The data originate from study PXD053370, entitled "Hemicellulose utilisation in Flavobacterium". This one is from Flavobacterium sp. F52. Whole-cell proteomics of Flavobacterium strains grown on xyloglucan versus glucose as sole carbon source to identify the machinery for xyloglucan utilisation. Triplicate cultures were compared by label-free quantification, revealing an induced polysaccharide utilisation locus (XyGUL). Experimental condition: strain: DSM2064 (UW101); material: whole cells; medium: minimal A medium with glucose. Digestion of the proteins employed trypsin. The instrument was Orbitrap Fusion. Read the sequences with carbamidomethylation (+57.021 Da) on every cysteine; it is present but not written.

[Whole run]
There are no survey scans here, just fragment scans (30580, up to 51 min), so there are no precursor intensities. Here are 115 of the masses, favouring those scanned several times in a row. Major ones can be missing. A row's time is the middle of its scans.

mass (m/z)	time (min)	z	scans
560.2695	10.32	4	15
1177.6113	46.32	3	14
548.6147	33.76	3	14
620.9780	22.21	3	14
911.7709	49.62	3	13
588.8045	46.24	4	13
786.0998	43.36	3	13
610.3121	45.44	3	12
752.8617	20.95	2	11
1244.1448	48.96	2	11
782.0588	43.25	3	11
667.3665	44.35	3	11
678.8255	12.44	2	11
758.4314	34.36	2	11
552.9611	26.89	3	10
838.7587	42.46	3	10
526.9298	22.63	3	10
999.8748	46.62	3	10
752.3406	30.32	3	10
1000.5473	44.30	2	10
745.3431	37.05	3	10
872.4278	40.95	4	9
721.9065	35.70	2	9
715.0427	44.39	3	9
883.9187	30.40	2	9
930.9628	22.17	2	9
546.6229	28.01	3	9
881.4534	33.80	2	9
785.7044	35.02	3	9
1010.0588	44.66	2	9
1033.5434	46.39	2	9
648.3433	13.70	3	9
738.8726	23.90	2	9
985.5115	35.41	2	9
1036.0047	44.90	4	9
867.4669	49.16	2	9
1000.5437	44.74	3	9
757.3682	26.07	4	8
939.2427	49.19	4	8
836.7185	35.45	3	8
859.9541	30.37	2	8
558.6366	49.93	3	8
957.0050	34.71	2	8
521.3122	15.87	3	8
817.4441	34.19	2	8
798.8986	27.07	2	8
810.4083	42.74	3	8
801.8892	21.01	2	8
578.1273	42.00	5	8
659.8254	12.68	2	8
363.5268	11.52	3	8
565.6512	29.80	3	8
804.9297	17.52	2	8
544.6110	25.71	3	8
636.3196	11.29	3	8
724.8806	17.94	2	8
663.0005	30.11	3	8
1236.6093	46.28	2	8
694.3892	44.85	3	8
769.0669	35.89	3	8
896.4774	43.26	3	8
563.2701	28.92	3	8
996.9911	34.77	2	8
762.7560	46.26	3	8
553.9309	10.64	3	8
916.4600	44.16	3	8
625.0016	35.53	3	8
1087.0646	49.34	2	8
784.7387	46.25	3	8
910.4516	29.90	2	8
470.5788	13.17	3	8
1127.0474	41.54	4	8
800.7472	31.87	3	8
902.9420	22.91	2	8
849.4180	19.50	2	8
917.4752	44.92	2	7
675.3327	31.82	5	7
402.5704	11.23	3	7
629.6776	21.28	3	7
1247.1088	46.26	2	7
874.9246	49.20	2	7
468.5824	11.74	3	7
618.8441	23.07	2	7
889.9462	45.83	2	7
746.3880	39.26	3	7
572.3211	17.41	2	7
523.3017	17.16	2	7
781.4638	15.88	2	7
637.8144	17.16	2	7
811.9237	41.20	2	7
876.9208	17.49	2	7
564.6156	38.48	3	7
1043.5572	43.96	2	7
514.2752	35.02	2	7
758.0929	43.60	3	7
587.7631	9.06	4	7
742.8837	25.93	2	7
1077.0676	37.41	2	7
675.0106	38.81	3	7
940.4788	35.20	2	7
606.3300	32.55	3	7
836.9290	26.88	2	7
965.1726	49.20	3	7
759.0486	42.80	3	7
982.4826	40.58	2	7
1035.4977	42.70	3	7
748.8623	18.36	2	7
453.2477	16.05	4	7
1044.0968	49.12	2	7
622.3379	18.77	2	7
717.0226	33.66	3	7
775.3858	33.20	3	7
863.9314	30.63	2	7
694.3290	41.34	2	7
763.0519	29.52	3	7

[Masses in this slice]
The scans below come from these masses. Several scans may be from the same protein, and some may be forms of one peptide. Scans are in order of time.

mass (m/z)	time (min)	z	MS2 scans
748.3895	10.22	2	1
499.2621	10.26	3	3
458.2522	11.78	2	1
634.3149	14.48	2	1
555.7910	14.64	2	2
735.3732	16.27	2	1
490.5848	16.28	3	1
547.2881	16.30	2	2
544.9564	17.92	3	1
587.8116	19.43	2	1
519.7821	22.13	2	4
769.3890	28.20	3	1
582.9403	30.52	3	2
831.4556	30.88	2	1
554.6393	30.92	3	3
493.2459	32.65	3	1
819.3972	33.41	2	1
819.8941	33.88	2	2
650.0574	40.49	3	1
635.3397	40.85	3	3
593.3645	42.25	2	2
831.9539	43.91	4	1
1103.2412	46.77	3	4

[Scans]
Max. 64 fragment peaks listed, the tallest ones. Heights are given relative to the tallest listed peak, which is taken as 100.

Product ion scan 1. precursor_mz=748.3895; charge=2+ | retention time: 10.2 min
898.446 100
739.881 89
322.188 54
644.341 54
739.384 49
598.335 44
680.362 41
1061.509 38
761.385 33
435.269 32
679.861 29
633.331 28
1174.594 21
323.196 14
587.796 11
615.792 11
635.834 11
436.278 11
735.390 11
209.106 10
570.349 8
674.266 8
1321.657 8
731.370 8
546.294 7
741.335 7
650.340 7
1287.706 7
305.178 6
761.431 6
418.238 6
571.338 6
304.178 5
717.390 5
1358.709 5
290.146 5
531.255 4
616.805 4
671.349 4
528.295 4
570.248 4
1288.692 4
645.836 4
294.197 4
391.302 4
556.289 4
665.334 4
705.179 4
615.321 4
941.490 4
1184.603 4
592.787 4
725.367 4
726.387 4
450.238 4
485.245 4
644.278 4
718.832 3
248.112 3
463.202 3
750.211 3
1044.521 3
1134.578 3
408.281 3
Matched peaks: y2 (290.15), y3 (418.24), y4 (546.29), y5 (633.33), y6 (761.39), y7 (898.45), y8 (1061.51), y8++ (531.26), y9 (1174.59), y9++ (587.80), y10++ (644.34), y11 (1358.71), y11++ (679.86), b2 (209.11), b3 (322.19), b4 (435.27), b5 (598.34), b6 (735.39), b11 (1321.66), y4-H2O (528.30), y5-H2O (615.32), y10-NH3++ (635.83), y11-NH3++ (671.35), b3-H2O (304.18), b6-H2O (717.39), a3 (294.20), p-H2O++ (739.38), p-NH3++ (739.88), y11++ isotope (680.36)
Match: HAILYHQSQKDR (prob. 99%)

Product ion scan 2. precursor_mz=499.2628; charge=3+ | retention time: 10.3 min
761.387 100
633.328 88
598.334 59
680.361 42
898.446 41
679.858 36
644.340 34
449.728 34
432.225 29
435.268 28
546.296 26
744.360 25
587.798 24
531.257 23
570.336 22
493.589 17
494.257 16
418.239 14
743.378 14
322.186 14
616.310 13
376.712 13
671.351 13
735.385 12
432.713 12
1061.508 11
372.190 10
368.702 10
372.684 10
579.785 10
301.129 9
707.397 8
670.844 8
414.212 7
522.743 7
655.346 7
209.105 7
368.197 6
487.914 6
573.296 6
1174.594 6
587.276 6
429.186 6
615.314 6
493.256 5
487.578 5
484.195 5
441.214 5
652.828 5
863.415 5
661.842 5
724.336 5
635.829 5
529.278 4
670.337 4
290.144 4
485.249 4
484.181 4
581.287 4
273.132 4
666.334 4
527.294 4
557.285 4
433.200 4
The same neutral mass as scan 1, in a different charge state and at about the same time. Recurring here: scan 1's y6, y7, y8, y8++, y9, y9++, y10++ and y11++.
Matched peaks: y2 (290.14), y3 (418.24), y4 (546.30), y5 (633.33), y6 (761.39), y7 (898.45), y7++ (449.73), y8 (1061.51), y8++ (531.26), y9 (1174.59), y9++ (587.80), y10++ (644.34), y11++ (679.86), b2 (209.11), b3 (322.19), b4 (435.27), b5 (598.33), b6 (735.39), b6++ (368.20), b7++ (432.23), y5-H2O (615.31), y6-H2O (743.38), y6-NH3 (744.36), y6-H2O++ (372.19), y6-NH3++ (372.68), y7-NH3++ (441.21), y8-NH3++ (522.74), y10-NH3++ (635.83), y11-NH3++ (671.35), a5 (570.34), a6 (707.40), p-H2O+++ (493.26), p-NH3+++ (493.59), int. YH-CO (273.13), int. YH (301.13), int. LYH (414.21), int. YHQ (429.19), int. ILYH (527.29), y11++ isotope (680.36)
Match: HAILYHQSQKDR (prob. 99%)

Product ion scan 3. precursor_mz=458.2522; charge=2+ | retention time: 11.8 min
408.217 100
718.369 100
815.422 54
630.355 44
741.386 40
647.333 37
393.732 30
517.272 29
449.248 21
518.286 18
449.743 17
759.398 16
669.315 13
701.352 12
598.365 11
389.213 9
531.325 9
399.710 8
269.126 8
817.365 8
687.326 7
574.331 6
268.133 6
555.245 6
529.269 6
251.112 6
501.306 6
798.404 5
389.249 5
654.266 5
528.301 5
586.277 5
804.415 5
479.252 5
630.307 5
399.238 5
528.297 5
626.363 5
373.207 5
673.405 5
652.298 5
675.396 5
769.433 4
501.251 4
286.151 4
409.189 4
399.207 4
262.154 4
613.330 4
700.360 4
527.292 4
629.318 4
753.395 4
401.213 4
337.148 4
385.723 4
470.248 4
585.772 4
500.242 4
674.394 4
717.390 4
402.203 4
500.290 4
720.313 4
Matched peaks: y3 (389.21), y4 (517.27), y5 (630.36), y6++ (393.73), b2 (286.15), b3 (399.24), b4 (527.29), b5 (626.36), b6 (741.39), y4-NH3 (500.24), y5-NH3 (613.33), y6-NH3 (769.43), b2-NH3 (269.13), a5 (598.37), p-H2O++ (449.25), p-NH3++ (449.74)
Match: ERLQVDR (prob. 99%)

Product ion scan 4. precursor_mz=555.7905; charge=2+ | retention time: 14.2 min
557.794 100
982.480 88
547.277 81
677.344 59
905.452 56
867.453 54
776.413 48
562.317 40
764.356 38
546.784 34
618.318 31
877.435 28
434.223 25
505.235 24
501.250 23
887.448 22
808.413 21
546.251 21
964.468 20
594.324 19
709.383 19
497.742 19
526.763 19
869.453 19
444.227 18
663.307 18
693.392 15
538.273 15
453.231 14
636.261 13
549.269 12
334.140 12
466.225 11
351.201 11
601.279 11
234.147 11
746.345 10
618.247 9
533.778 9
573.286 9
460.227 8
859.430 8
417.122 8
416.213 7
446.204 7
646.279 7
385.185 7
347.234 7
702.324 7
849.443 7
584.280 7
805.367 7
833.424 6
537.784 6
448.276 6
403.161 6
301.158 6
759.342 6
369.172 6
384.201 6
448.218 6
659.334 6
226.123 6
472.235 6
Matched peaks: y2 (234.15), y4 (448.28), y5 (562.32), y6 (709.38), y8 (867.45), y9 (982.48), b5 (549.27), b6 (663.31), b7 (764.36), b8 (877.44), b9 (964.47), y8-H2O (849.44), b6-NH3 (646.28), b7-H2O (746.35), b8-H2O (859.43), p-H2O++ (546.78), p-NH3++ (547.28), int. NTLS (416.21)
Match: KDGTFNTLSK (prob. 99%)
Probably co-isolated: GFEVDKETGK/2 at m/z 555.28, with b3 (334.14), y4 (434.22), y6 (677.34), y7 (776.41), b7 (805.37), y8 (905.45)

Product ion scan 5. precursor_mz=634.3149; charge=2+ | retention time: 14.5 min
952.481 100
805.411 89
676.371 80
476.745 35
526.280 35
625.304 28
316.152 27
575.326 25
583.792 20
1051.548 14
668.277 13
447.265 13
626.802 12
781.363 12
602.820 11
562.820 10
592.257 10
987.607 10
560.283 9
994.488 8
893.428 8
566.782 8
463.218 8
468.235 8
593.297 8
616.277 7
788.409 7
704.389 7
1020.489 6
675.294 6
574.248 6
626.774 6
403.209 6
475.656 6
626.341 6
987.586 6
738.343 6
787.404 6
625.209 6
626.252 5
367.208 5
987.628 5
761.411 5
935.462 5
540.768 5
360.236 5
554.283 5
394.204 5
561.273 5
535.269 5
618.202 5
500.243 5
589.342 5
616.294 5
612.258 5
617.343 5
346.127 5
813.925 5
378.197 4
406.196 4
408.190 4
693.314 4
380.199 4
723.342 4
Matched peaks: y3 (360.24), y4 (447.27), y5 (575.33), y6 (676.37), y7 (805.41), y7++ (403.21), y8 (952.48), y8++ (476.75), y9 (1051.55), y9++ (526.28), y10++ (583.79), b3 (316.15), b4 (463.22), b5 (592.26), b6 (693.31), y7-H2O (787.40), y7-H2O++ (394.20), y8-NH3 (935.46), y8-NH3++ (468.24), b5-H2O (574.25), b6-H2O (675.29), p-H2O++ (625.30)
Match: TDVFETQSGKR (prob. 99%)

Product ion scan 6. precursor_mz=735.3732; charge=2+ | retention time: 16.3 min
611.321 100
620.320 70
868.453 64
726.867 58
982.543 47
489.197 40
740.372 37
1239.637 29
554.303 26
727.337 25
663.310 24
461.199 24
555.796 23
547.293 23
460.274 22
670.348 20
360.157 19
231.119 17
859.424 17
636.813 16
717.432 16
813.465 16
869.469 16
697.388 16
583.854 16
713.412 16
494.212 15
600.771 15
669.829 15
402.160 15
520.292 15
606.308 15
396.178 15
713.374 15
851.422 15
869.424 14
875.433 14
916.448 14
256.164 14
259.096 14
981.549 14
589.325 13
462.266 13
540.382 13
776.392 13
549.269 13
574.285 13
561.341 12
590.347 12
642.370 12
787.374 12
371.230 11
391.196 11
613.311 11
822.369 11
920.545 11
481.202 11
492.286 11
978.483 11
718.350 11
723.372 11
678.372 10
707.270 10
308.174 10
Matched peaks: y4 (554.30), y5 (611.32), y6 (740.37), y7 (868.45), y8 (981.55), y9++ (555.80), y10 (1239.64), y10++ (620.32), b2 (231.12), b3 (360.16), b4 (489.20), b7 (859.42), b8 (916.45), y7-NH3 (851.42), y9-NH3++ (547.29), p-NH3++ (726.87), int. GIH (308.17), int. EIK (371.23)
Match: MVEEIKEGIHER (prob. 99%)

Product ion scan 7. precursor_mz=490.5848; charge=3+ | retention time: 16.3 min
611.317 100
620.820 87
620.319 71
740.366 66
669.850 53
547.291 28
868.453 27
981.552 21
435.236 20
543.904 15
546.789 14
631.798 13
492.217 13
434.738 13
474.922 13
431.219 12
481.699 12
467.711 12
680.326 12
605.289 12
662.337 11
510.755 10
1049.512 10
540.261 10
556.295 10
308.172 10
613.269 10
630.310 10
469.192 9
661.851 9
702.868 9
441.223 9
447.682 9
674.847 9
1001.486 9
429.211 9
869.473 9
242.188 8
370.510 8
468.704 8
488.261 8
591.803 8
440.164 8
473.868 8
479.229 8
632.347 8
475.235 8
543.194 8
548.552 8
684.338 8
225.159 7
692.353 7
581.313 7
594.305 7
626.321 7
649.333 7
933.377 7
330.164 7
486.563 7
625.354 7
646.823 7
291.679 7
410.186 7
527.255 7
The same neutral mass as scan 6, in a different charge state and at about the same time. Recurring here: scan 6's y5, y6, y7, y8 and y10++.
Matched peaks: y3 (441.22), y5 (611.32), y6 (740.37), y7 (868.45), y7++ (434.74), y8 (981.55), y10++ (620.32), y11++ (669.85), y5-NH3 (594.31), y9-H2O++ (546.79), y9-NH3++ (547.29), int. IK (242.19), int. GIH (308.17), y10++ isotope (620.82)
Match: MVEEIKEGIHER (prob. 99%)

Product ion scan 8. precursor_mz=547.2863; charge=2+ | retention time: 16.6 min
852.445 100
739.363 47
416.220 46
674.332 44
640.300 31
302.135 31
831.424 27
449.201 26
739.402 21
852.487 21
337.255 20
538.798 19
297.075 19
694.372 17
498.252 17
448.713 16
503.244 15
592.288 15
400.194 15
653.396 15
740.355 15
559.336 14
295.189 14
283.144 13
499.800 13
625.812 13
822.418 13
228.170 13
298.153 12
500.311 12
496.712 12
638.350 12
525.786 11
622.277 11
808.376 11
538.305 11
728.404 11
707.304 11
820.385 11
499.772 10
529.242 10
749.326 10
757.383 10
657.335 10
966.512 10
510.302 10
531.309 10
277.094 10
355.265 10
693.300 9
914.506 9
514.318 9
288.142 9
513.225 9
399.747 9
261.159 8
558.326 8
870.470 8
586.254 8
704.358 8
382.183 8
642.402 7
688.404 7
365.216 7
Matched peaks: y5 (531.31), y6 (694.37), y7 (831.42), y7++ (416.22), b3 (400.19), y2-H2O (228.17), b3-H2O (382.18)
Match: VYHYEVGVK (prob. 90%)

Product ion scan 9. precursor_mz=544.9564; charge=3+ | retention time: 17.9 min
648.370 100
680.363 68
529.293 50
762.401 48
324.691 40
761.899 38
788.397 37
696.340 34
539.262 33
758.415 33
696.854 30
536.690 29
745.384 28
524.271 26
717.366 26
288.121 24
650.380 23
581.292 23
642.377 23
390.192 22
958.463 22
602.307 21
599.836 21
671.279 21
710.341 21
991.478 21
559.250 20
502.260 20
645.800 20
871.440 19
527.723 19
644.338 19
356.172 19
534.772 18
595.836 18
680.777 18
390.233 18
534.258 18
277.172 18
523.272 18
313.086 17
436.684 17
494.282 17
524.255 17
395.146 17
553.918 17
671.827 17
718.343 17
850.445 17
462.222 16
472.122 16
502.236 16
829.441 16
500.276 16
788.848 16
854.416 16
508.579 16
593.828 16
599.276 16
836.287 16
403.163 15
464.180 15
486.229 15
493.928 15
Matched peaks: y5 (648.37), y5++ (324.69), y6 (762.40), y8 (991.48), y12++ (696.34), b5 (529.29), b6 (642.38), b8 (871.44), y6-NH3 (745.38), b8-NH3 (854.42), int. PEFK (502.26)
Match: KLSAELDNNPEFKK (prob. 90%)

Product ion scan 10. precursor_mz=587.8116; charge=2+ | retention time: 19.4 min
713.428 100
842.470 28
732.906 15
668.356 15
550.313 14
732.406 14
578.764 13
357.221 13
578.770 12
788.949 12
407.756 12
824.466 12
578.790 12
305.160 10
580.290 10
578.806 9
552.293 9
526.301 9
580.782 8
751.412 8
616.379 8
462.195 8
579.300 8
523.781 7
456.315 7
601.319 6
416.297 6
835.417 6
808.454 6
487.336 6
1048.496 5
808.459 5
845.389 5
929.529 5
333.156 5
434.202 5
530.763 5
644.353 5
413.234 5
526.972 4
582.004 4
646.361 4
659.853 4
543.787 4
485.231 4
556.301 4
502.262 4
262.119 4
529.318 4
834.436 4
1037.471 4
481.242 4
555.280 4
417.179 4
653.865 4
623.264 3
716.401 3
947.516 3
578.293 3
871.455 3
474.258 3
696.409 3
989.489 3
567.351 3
Matched peaks: y3 (416.30), y4 (487.34), y5 (616.38), y6 (713.43), y6++ (357.22), y7 (842.47), y9++ (523.78), y10++ (552.29), b4 (333.16), b5 (462.20), y6-NH3 (696.41), y7-H2O (824.47), y10-NH3++ (543.79), a4 (305.16), a5 (434.20), p-H2O++ (578.81), p-NH3++ (579.30), int. GGF (262.12)
Match: AGGFEPEALKR (prob. 99%)

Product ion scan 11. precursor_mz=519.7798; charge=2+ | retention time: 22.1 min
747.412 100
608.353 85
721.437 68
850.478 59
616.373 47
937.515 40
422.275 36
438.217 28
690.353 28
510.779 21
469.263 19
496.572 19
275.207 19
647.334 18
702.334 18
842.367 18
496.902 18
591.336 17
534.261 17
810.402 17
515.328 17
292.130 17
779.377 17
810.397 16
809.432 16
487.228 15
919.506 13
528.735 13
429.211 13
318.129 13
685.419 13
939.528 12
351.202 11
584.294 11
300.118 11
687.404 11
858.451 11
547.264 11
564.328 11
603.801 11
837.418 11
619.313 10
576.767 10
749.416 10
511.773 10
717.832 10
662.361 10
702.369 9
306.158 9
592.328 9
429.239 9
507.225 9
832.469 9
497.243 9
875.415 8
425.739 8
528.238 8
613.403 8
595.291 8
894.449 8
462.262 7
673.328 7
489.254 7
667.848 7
Matched peaks: y2 (275.21), y3 (422.28), y4 (608.35), y5 (721.44), y6 (850.48), y6++ (425.74), y7 (937.52), y7++ (469.26), b3 (318.13), y6-H2O (832.47), y7-H2O (919.51), b3-H2O (300.12), b7-NH3++ (438.22), p-H2O++ (510.78), int. EIW (429.21)
Match: TSEIWFKK (prob. 90%)
Probably co-isolated: ERTVGFFGK/2 at m/z 520.78, with y3 (351.20), b6 (690.35), b7 (837.42), b8 (894.45)

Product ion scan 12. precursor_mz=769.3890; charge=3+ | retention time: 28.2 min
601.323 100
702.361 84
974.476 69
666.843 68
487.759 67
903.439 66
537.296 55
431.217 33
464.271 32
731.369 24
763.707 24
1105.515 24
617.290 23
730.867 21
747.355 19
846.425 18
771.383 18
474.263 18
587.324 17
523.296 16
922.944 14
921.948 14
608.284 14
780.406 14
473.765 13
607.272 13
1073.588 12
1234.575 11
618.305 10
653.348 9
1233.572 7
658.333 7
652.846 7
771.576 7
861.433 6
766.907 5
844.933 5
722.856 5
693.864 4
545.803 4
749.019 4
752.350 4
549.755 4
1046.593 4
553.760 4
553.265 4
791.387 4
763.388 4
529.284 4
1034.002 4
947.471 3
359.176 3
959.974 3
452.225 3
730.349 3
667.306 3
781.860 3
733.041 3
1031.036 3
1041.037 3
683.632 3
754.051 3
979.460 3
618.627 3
Matched peaks: y5 (618.31), y6 (747.36), y7 (846.43), y8 (903.44), y8++ (452.23), y9 (974.48), y10 (1105.52), y10++ (553.27), y11 (1233.57), y11++ (617.29), y17++ (921.95), b4 (464.27), b8 (861.43), b8++ (431.22), b9++ (487.76), b10 (1073.59), b10++ (537.30), b11++ (601.32), b12++ (666.84), b13++ (702.36), b14++ (730.87), b15++ (780.41), b16++ (844.93), y11-H2O++ (608.28), b6-NH3 (658.33), p-H2O+++ (763.39), p-NH3+++ (763.71), int. VQM (359.18), b14++ isotope (731.37)
Match: GRLHPNEGIVQMAGVEDNLEK (prob. 99%)

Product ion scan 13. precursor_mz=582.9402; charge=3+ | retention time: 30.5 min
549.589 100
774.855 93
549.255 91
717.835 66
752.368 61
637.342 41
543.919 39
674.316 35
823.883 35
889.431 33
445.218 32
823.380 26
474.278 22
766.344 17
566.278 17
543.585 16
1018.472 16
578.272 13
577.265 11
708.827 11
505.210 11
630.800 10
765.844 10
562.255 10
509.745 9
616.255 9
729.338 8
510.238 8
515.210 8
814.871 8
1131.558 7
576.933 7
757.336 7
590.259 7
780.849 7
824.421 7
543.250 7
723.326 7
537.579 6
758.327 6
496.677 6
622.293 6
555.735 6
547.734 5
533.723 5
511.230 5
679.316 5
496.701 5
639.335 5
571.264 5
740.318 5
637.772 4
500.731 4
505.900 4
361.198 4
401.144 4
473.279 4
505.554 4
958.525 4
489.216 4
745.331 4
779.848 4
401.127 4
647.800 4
Matched peaks: y2 (361.20), y3 (474.28), y4 (637.34), y5 (752.37), y6 (889.43), y6++ (445.22), y7 (1018.47), y7++ (509.75), y8 (1131.56), y8++ (566.28), y9++ (630.80), y10++ (674.32), y11++ (717.84), y12++ (774.86), y13++ (823.38), y13+++ (549.26), b6 (616.26), b7 (729.34), b10++ (555.74), y7-H2O++ (500.73), y9-NH3++ (622.29), y11-H2O++ (708.83), y12-H2O++ (765.84), y12-NH3++ (766.34), y13-NH3++ (814.87), b9-H2O++ (489.22), p-H2O+++ (576.93), p-NH3+++ (577.27), int. PNSSE (515.21), y13+++ isotope (549.59), y13++ isotope (823.88)
Match: TPNSSELEHDYLWR (prob. 99%)

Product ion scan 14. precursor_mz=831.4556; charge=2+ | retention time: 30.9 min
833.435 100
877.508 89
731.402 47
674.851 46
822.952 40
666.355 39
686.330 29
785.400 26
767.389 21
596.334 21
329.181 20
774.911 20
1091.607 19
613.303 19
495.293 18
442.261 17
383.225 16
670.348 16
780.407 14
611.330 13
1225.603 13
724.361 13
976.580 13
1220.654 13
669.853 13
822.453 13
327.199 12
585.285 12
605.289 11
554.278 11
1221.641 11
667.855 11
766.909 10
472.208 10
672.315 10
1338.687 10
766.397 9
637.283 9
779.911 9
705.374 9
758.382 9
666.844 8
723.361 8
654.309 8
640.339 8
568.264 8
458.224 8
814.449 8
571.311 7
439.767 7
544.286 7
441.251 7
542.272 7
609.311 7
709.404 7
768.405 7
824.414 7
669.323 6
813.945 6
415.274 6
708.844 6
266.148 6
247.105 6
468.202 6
Matched peaks: y4 (495.29), y5 (596.33), y8 (877.51), y9 (976.58), y10 (1091.61), y11 (1220.65), y12++ (674.85), y13++ (731.40), y14++ (774.91), b4 (442.26), b5 (571.31), b6 (686.33), b7 (785.40), y12-NH3++ (666.36), y14-NH3++ (766.40), b5-NH3 (554.28), b7-H2O (767.39), p-H2O++ (822.45), p-NH3++ (822.95), int. SIQ (329.18), int. PAIT (383.23), int. SIQE (458.22)
Match: LSIQEDVPAITGYKK (prob. 99%)

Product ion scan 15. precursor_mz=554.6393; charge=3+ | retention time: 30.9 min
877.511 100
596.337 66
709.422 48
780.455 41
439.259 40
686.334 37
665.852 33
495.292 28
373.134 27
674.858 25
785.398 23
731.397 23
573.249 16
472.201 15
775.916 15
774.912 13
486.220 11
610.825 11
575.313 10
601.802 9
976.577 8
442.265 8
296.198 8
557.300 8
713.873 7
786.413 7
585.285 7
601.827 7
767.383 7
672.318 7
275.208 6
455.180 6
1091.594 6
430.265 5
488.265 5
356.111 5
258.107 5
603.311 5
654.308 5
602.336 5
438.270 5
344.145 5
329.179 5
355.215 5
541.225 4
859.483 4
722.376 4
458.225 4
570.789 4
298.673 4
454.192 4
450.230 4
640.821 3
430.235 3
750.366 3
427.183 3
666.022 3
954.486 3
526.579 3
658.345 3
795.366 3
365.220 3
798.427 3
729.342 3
Same neutral mass as scan 14, at another charge and at about the same time. The peaks in common include that scan's y4, y5, y8, y9, y10, y12++, y13++ and y14++.
Matched peaks: y2 (275.21), y3 (438.27), y4 (495.29), y5 (596.34), y5++ (298.67), y6 (709.42), y6++ (355.22), y7 (780.46), y8 (877.51), y8++ (439.26), y9 (976.58), y10 (1091.59), y11++ (610.83), y12++ (674.86), y13++ (731.40), y14++ (774.91), b4 (442.27), b6 (686.33), b7 (785.40), y11-H2O++ (601.83), y12-H2O++ (665.85), b3-H2O (296.20), b7-H2O (767.38), int. QE (258.11), int. SIQ (329.18), int. EDV (344.15), int. QED (373.13), int. TGYK (450.23), int. SIQE (458.23), int. QEDV (472.20), int. IQED (486.22), int. PAITGY (603.31)
Match: LSIQEDVPAITGYKK (prob. 99%)

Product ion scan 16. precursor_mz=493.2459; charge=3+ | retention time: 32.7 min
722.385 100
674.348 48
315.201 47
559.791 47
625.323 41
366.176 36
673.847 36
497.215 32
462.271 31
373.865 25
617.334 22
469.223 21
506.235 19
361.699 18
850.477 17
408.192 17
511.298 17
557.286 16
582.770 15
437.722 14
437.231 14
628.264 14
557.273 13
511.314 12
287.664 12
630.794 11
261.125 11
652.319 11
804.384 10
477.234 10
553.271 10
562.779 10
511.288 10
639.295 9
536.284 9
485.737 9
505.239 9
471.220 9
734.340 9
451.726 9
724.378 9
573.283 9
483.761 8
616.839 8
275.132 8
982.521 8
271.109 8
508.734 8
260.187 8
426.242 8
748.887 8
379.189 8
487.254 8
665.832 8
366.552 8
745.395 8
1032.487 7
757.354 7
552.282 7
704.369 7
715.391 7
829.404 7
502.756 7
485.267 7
Matched peaks: y3 (315.20), y4 (462.27), y5 (625.32), y6 (722.39), y6++ (361.70), y7 (850.48), y9++ (559.79), y11++ (673.85), b4 (497.22), b5 (628.26), b8++ (508.73), b10++ (630.79), a4 (469.22), int. DIH (366.18), int. PYF (408.19), int. PYFP (505.24), int. KPYF (536.28), y11++ isotope (674.35)
Match: MDIHMKPYFPAK (prob. 99%)

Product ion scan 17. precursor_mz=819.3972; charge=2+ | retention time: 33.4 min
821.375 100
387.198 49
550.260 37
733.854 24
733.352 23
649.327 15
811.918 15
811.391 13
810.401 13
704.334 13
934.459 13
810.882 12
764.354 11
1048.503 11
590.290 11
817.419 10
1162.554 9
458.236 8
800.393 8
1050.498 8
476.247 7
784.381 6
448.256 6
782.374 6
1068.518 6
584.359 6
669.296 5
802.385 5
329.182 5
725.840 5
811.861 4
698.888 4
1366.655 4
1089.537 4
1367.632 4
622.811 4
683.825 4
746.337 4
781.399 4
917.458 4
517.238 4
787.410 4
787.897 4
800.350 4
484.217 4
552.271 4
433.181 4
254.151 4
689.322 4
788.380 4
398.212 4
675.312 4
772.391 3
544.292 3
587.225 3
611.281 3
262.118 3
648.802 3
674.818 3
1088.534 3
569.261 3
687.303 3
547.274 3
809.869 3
Matched peaks: y3 (387.20), y4 (550.26), y5 (649.33), y6 (764.35), y7 (821.38), y8 (934.46), y9 (1048.50), y10 (1162.55), y12++ (683.83), y13++ (733.35), b4 (329.18), b5 (476.25), b6 (590.29), b7 (704.33), b8 (817.42), b11 (1088.53), y6-H2O (746.34), y12-H2O++ (674.82), y12-NH3++ (675.31), b3-H2O (254.15), b5-H2O (458.24), b7-NH3 (687.30), b8-NH3 (800.39), a5 (448.26), p-H2O++ (810.40), p-NH3++ (810.88), int. FN (262.12), int. GFNN (433.18), y13++ isotope (733.85), p-NH3++ isotope (811.39)
Match: ATVGFNNIGDVYPDR (prob. 99%)

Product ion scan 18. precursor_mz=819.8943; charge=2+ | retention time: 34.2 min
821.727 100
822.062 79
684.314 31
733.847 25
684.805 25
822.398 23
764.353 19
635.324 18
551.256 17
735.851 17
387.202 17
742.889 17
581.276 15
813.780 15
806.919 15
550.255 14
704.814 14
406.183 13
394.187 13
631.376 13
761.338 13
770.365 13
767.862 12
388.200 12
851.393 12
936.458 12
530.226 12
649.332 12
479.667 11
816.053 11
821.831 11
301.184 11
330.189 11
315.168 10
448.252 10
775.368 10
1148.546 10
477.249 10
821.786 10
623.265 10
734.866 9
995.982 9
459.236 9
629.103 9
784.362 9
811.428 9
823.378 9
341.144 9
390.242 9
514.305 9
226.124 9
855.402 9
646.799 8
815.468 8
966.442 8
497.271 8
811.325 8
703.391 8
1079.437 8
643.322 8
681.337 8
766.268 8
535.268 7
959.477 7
Against scan 17, the neutral mass is about 0.99 Da heavier. Recurring here: scan 17's y3, y4, y5 and y6. Moved by the same mass, divided by the ion's charge: scan 17's y12++ to 684.31, y13++ to 733.85.
Matched peaks: y3 (387.20), y4 (550.26), y5 (649.33), y6 (764.35), y12++ (684.31), y13++ (733.85), y14++ (784.36), y11-H2O++ (646.80), y14-H2O++ (775.37)
Match: ATVGFN(deam)NIGDVYPDR (prob. 50%); else ATVGFNN(deam)IGDVYPDR (prob. 35%); else ATVGFNNIGDVYPDR as its M+1 isotope (prob. 5%)

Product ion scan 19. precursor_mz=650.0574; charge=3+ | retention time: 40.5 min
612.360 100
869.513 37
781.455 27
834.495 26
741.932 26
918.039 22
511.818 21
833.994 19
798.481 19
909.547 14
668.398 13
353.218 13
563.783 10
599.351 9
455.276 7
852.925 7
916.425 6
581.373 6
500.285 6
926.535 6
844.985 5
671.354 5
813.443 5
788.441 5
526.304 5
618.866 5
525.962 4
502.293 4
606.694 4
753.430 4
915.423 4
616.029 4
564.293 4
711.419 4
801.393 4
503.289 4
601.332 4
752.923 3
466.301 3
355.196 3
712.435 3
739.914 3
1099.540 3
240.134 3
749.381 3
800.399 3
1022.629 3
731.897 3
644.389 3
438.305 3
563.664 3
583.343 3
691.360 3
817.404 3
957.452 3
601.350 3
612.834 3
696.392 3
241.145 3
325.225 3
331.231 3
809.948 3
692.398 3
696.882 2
Matched peaks: y3 (331.23), y5 (581.37), y7 (781.46), y8 (909.55), y8++ (455.28), y9 (1022.63), y9++ (511.82), y11++ (618.87), y12++ (668.40), y13++ (741.93), y14++ (798.48), y15++ (833.99), y16++ (869.51), y17++ (918.04), y17+++ (612.36), b4 (353.22), b5 (466.30), b7 (712.44), b9 (926.54), b14++ (752.92), b16++ (844.99), y6-H2O (692.40), a5 (438.31), int. PAA (240.13), int. PAALF (500.29), int. PAALFV (599.35), b14++ isotope (753.43), y15++ isotope (834.50)
Match: LPAALFVVDIKAEHIAIK (prob. 99%)

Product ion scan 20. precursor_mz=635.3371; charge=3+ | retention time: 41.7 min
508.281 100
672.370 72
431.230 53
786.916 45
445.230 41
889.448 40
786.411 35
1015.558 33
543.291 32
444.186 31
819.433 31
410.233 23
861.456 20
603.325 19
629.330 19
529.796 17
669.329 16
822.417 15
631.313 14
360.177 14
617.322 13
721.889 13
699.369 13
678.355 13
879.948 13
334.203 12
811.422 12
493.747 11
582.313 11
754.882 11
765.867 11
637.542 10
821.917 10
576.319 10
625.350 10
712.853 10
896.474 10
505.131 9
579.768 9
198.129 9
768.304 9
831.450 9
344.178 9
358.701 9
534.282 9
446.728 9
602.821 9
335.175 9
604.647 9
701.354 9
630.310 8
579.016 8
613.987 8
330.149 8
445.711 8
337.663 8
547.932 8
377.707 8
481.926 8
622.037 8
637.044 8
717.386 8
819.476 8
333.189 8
Matched peaks: y2 (333.19), y5 (672.37), y6 (819.43), y8 (1015.56), y8++ (508.28), b4 (444.19), b8 (889.45), b8++ (445.23), b9++ (493.75), b10++ (543.29), b13++ (721.89), b14++ (786.41), b10-H2O++ (534.28), a8 (861.46), p-H2O+++ (629.33), b14++ isotope (786.92)
Match: RDGDKLGFPVFPLEWK (prob. 90%)

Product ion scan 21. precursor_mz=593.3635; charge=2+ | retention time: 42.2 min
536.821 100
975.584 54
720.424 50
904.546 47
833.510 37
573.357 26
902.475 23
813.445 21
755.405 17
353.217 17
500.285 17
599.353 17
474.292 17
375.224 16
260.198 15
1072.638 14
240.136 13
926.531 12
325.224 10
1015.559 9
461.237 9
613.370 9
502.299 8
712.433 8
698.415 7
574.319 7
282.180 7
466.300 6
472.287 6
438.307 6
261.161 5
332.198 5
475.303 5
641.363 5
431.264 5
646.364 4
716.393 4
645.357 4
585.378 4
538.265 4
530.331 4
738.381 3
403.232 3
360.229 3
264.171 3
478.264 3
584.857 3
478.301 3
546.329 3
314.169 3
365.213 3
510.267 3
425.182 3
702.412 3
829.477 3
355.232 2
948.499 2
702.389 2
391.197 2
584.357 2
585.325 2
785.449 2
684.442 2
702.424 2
Relative to scan 19, the neutral mass is about 762.44 Da lighter. Shared peaks include scan 19's b4, b5, b7 and b9. Shifted by that mass, divided by the ion's charge: that scan's y9 to 260.20 (y2 here), y17++ to 536.82 (y10++ here).
Matched peaks: y2 (260.20), y3 (375.22), y4 (474.29), y5 (573.36), y6 (720.42), y7 (833.51), y8 (904.55), y9 (975.58), y10 (1072.64), y10++ (536.82), b3 (282.18), b4 (353.22), b5 (466.30), b6 (613.37), b7 (712.43), b9 (926.53), y6-H2O (702.42), b3-H2O (264.17), a4 (325.22), a5 (438.31), a6 (585.38), a7 (684.44), p-H2O++ (584.36), p-NH3++ (584.86), int. PAA (240.14), int. LF (261.16), int. VVD (314.17), int. ALF (332.20), int. LFV (360.23), int. AALF (403.23), int. ALFV (431.26), int. FVVD (461.24), int. PAALF (500.29), int. PAALFV (599.35)
Match: LPAALFVVDIK (prob. 99%)
Probably co-isolated: TALFNYLFAK/2 at m/z 594.32, with y4 (478.30), y5 (641.36), y6 (755.41), y7 (902.48), y8 (1015.56)

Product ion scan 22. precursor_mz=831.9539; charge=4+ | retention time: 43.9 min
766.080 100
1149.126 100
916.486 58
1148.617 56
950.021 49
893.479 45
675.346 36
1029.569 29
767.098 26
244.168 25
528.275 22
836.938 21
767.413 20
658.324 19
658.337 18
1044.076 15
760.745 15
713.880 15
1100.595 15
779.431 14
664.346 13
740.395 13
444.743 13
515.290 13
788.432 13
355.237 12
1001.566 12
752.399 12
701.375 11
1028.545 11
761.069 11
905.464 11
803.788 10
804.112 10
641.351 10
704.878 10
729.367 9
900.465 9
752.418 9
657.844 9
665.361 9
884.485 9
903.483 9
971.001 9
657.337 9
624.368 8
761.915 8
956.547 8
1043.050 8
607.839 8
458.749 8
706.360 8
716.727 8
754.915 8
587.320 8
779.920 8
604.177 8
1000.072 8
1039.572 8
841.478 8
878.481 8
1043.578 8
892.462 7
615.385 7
Matched peaks: y2 (244.17), y9 (956.55), y13++ (701.38), y15++ (779.43), y16++ (836.94), y17++ (893.48), y18++ (950.02), y22++ (1148.62), y22+++ (766.08), y23+++ (803.79), b5 (528.28), b6 (675.35), b7 (788.43), b8 (916.49), b8++ (458.75), b9 (1029.57), b9++ (515.29), b12++ (664.35), b13++ (713.88), b16++ (884.49), b6-H2O (657.34), b6-NH3 (658.32), b13-H2O++ (704.88), b14-NH3++ (761.92), int. PNSVII (624.37), y22++ isotope (1149.13)
Match: GDKNLFLQIPNSVIIDGVDTTKDLGSNLIPK (prob. 90%)

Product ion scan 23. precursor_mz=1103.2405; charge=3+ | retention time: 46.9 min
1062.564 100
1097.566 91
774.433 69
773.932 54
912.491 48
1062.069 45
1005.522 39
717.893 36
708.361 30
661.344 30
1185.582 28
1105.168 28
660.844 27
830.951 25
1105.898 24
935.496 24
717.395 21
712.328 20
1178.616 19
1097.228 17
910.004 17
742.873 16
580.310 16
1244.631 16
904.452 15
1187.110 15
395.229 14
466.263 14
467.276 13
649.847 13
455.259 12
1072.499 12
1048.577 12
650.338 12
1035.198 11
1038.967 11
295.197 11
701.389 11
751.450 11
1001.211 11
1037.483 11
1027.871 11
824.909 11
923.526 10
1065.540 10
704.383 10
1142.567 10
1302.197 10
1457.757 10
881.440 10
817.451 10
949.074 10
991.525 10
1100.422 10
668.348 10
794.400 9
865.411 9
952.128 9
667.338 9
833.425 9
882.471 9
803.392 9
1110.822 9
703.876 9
Matched peaks: none
Match: not identified

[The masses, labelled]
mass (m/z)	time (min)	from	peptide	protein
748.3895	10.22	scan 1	HAILYHQSQKDR	-
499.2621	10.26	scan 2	HAILYHQSQKDR	-
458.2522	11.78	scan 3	ERLQVDR	rpsB
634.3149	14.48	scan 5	TDVFETQSGKR	-
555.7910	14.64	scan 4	KDGTFNTLSK	rpsB
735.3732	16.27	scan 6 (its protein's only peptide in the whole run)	MVEEIKEGIHER	yraA (rests on one peptide)
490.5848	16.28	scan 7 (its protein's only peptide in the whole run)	MVEEIKEGIHER	yraA (rests on one peptide)
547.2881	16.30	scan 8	VYHYEVGVK	Iron complex outermembrane recepter protein (A0ABY0M722)
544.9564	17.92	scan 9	KLSAELDNNPEFKK	-
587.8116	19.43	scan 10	AGGFEPEALKR	-
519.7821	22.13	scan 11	TSEIWFKK	-
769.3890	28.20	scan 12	GRLHPNEGIVQMAGVEDNLEK	-
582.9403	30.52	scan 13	TPNSSELEHDYLWR	-
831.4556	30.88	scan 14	LSIQEDVPAITGYKK	-
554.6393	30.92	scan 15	LSIQEDVPAITGYKK	-
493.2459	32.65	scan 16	MDIHMKPYFPAK	-
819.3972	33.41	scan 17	ATVGFNNIGDVYPDR	-
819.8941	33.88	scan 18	ATVGFN(deam)NIGDVYPDR (modification uncertain)	-
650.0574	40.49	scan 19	LPAALFVVDIKAEHIAIK	rpsB
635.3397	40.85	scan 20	RDGDKLGFPVFPLEWK	-
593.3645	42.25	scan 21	LPAALFVVDIK	rpsB
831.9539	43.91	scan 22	GDKNLFLQIPNSVIIDGVDTTKDLGSNLIPK	-
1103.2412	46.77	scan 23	unknown	-

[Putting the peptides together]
- Scans 3, 4, 19 and 21: 4 peptides of Small ribosomal subunit protein uS2 (rpsB, A0A1G5AM34, Flavobacterium anhuiense). These scans cover residues 123-132, 134-140 and 158-175 of its 256 residues.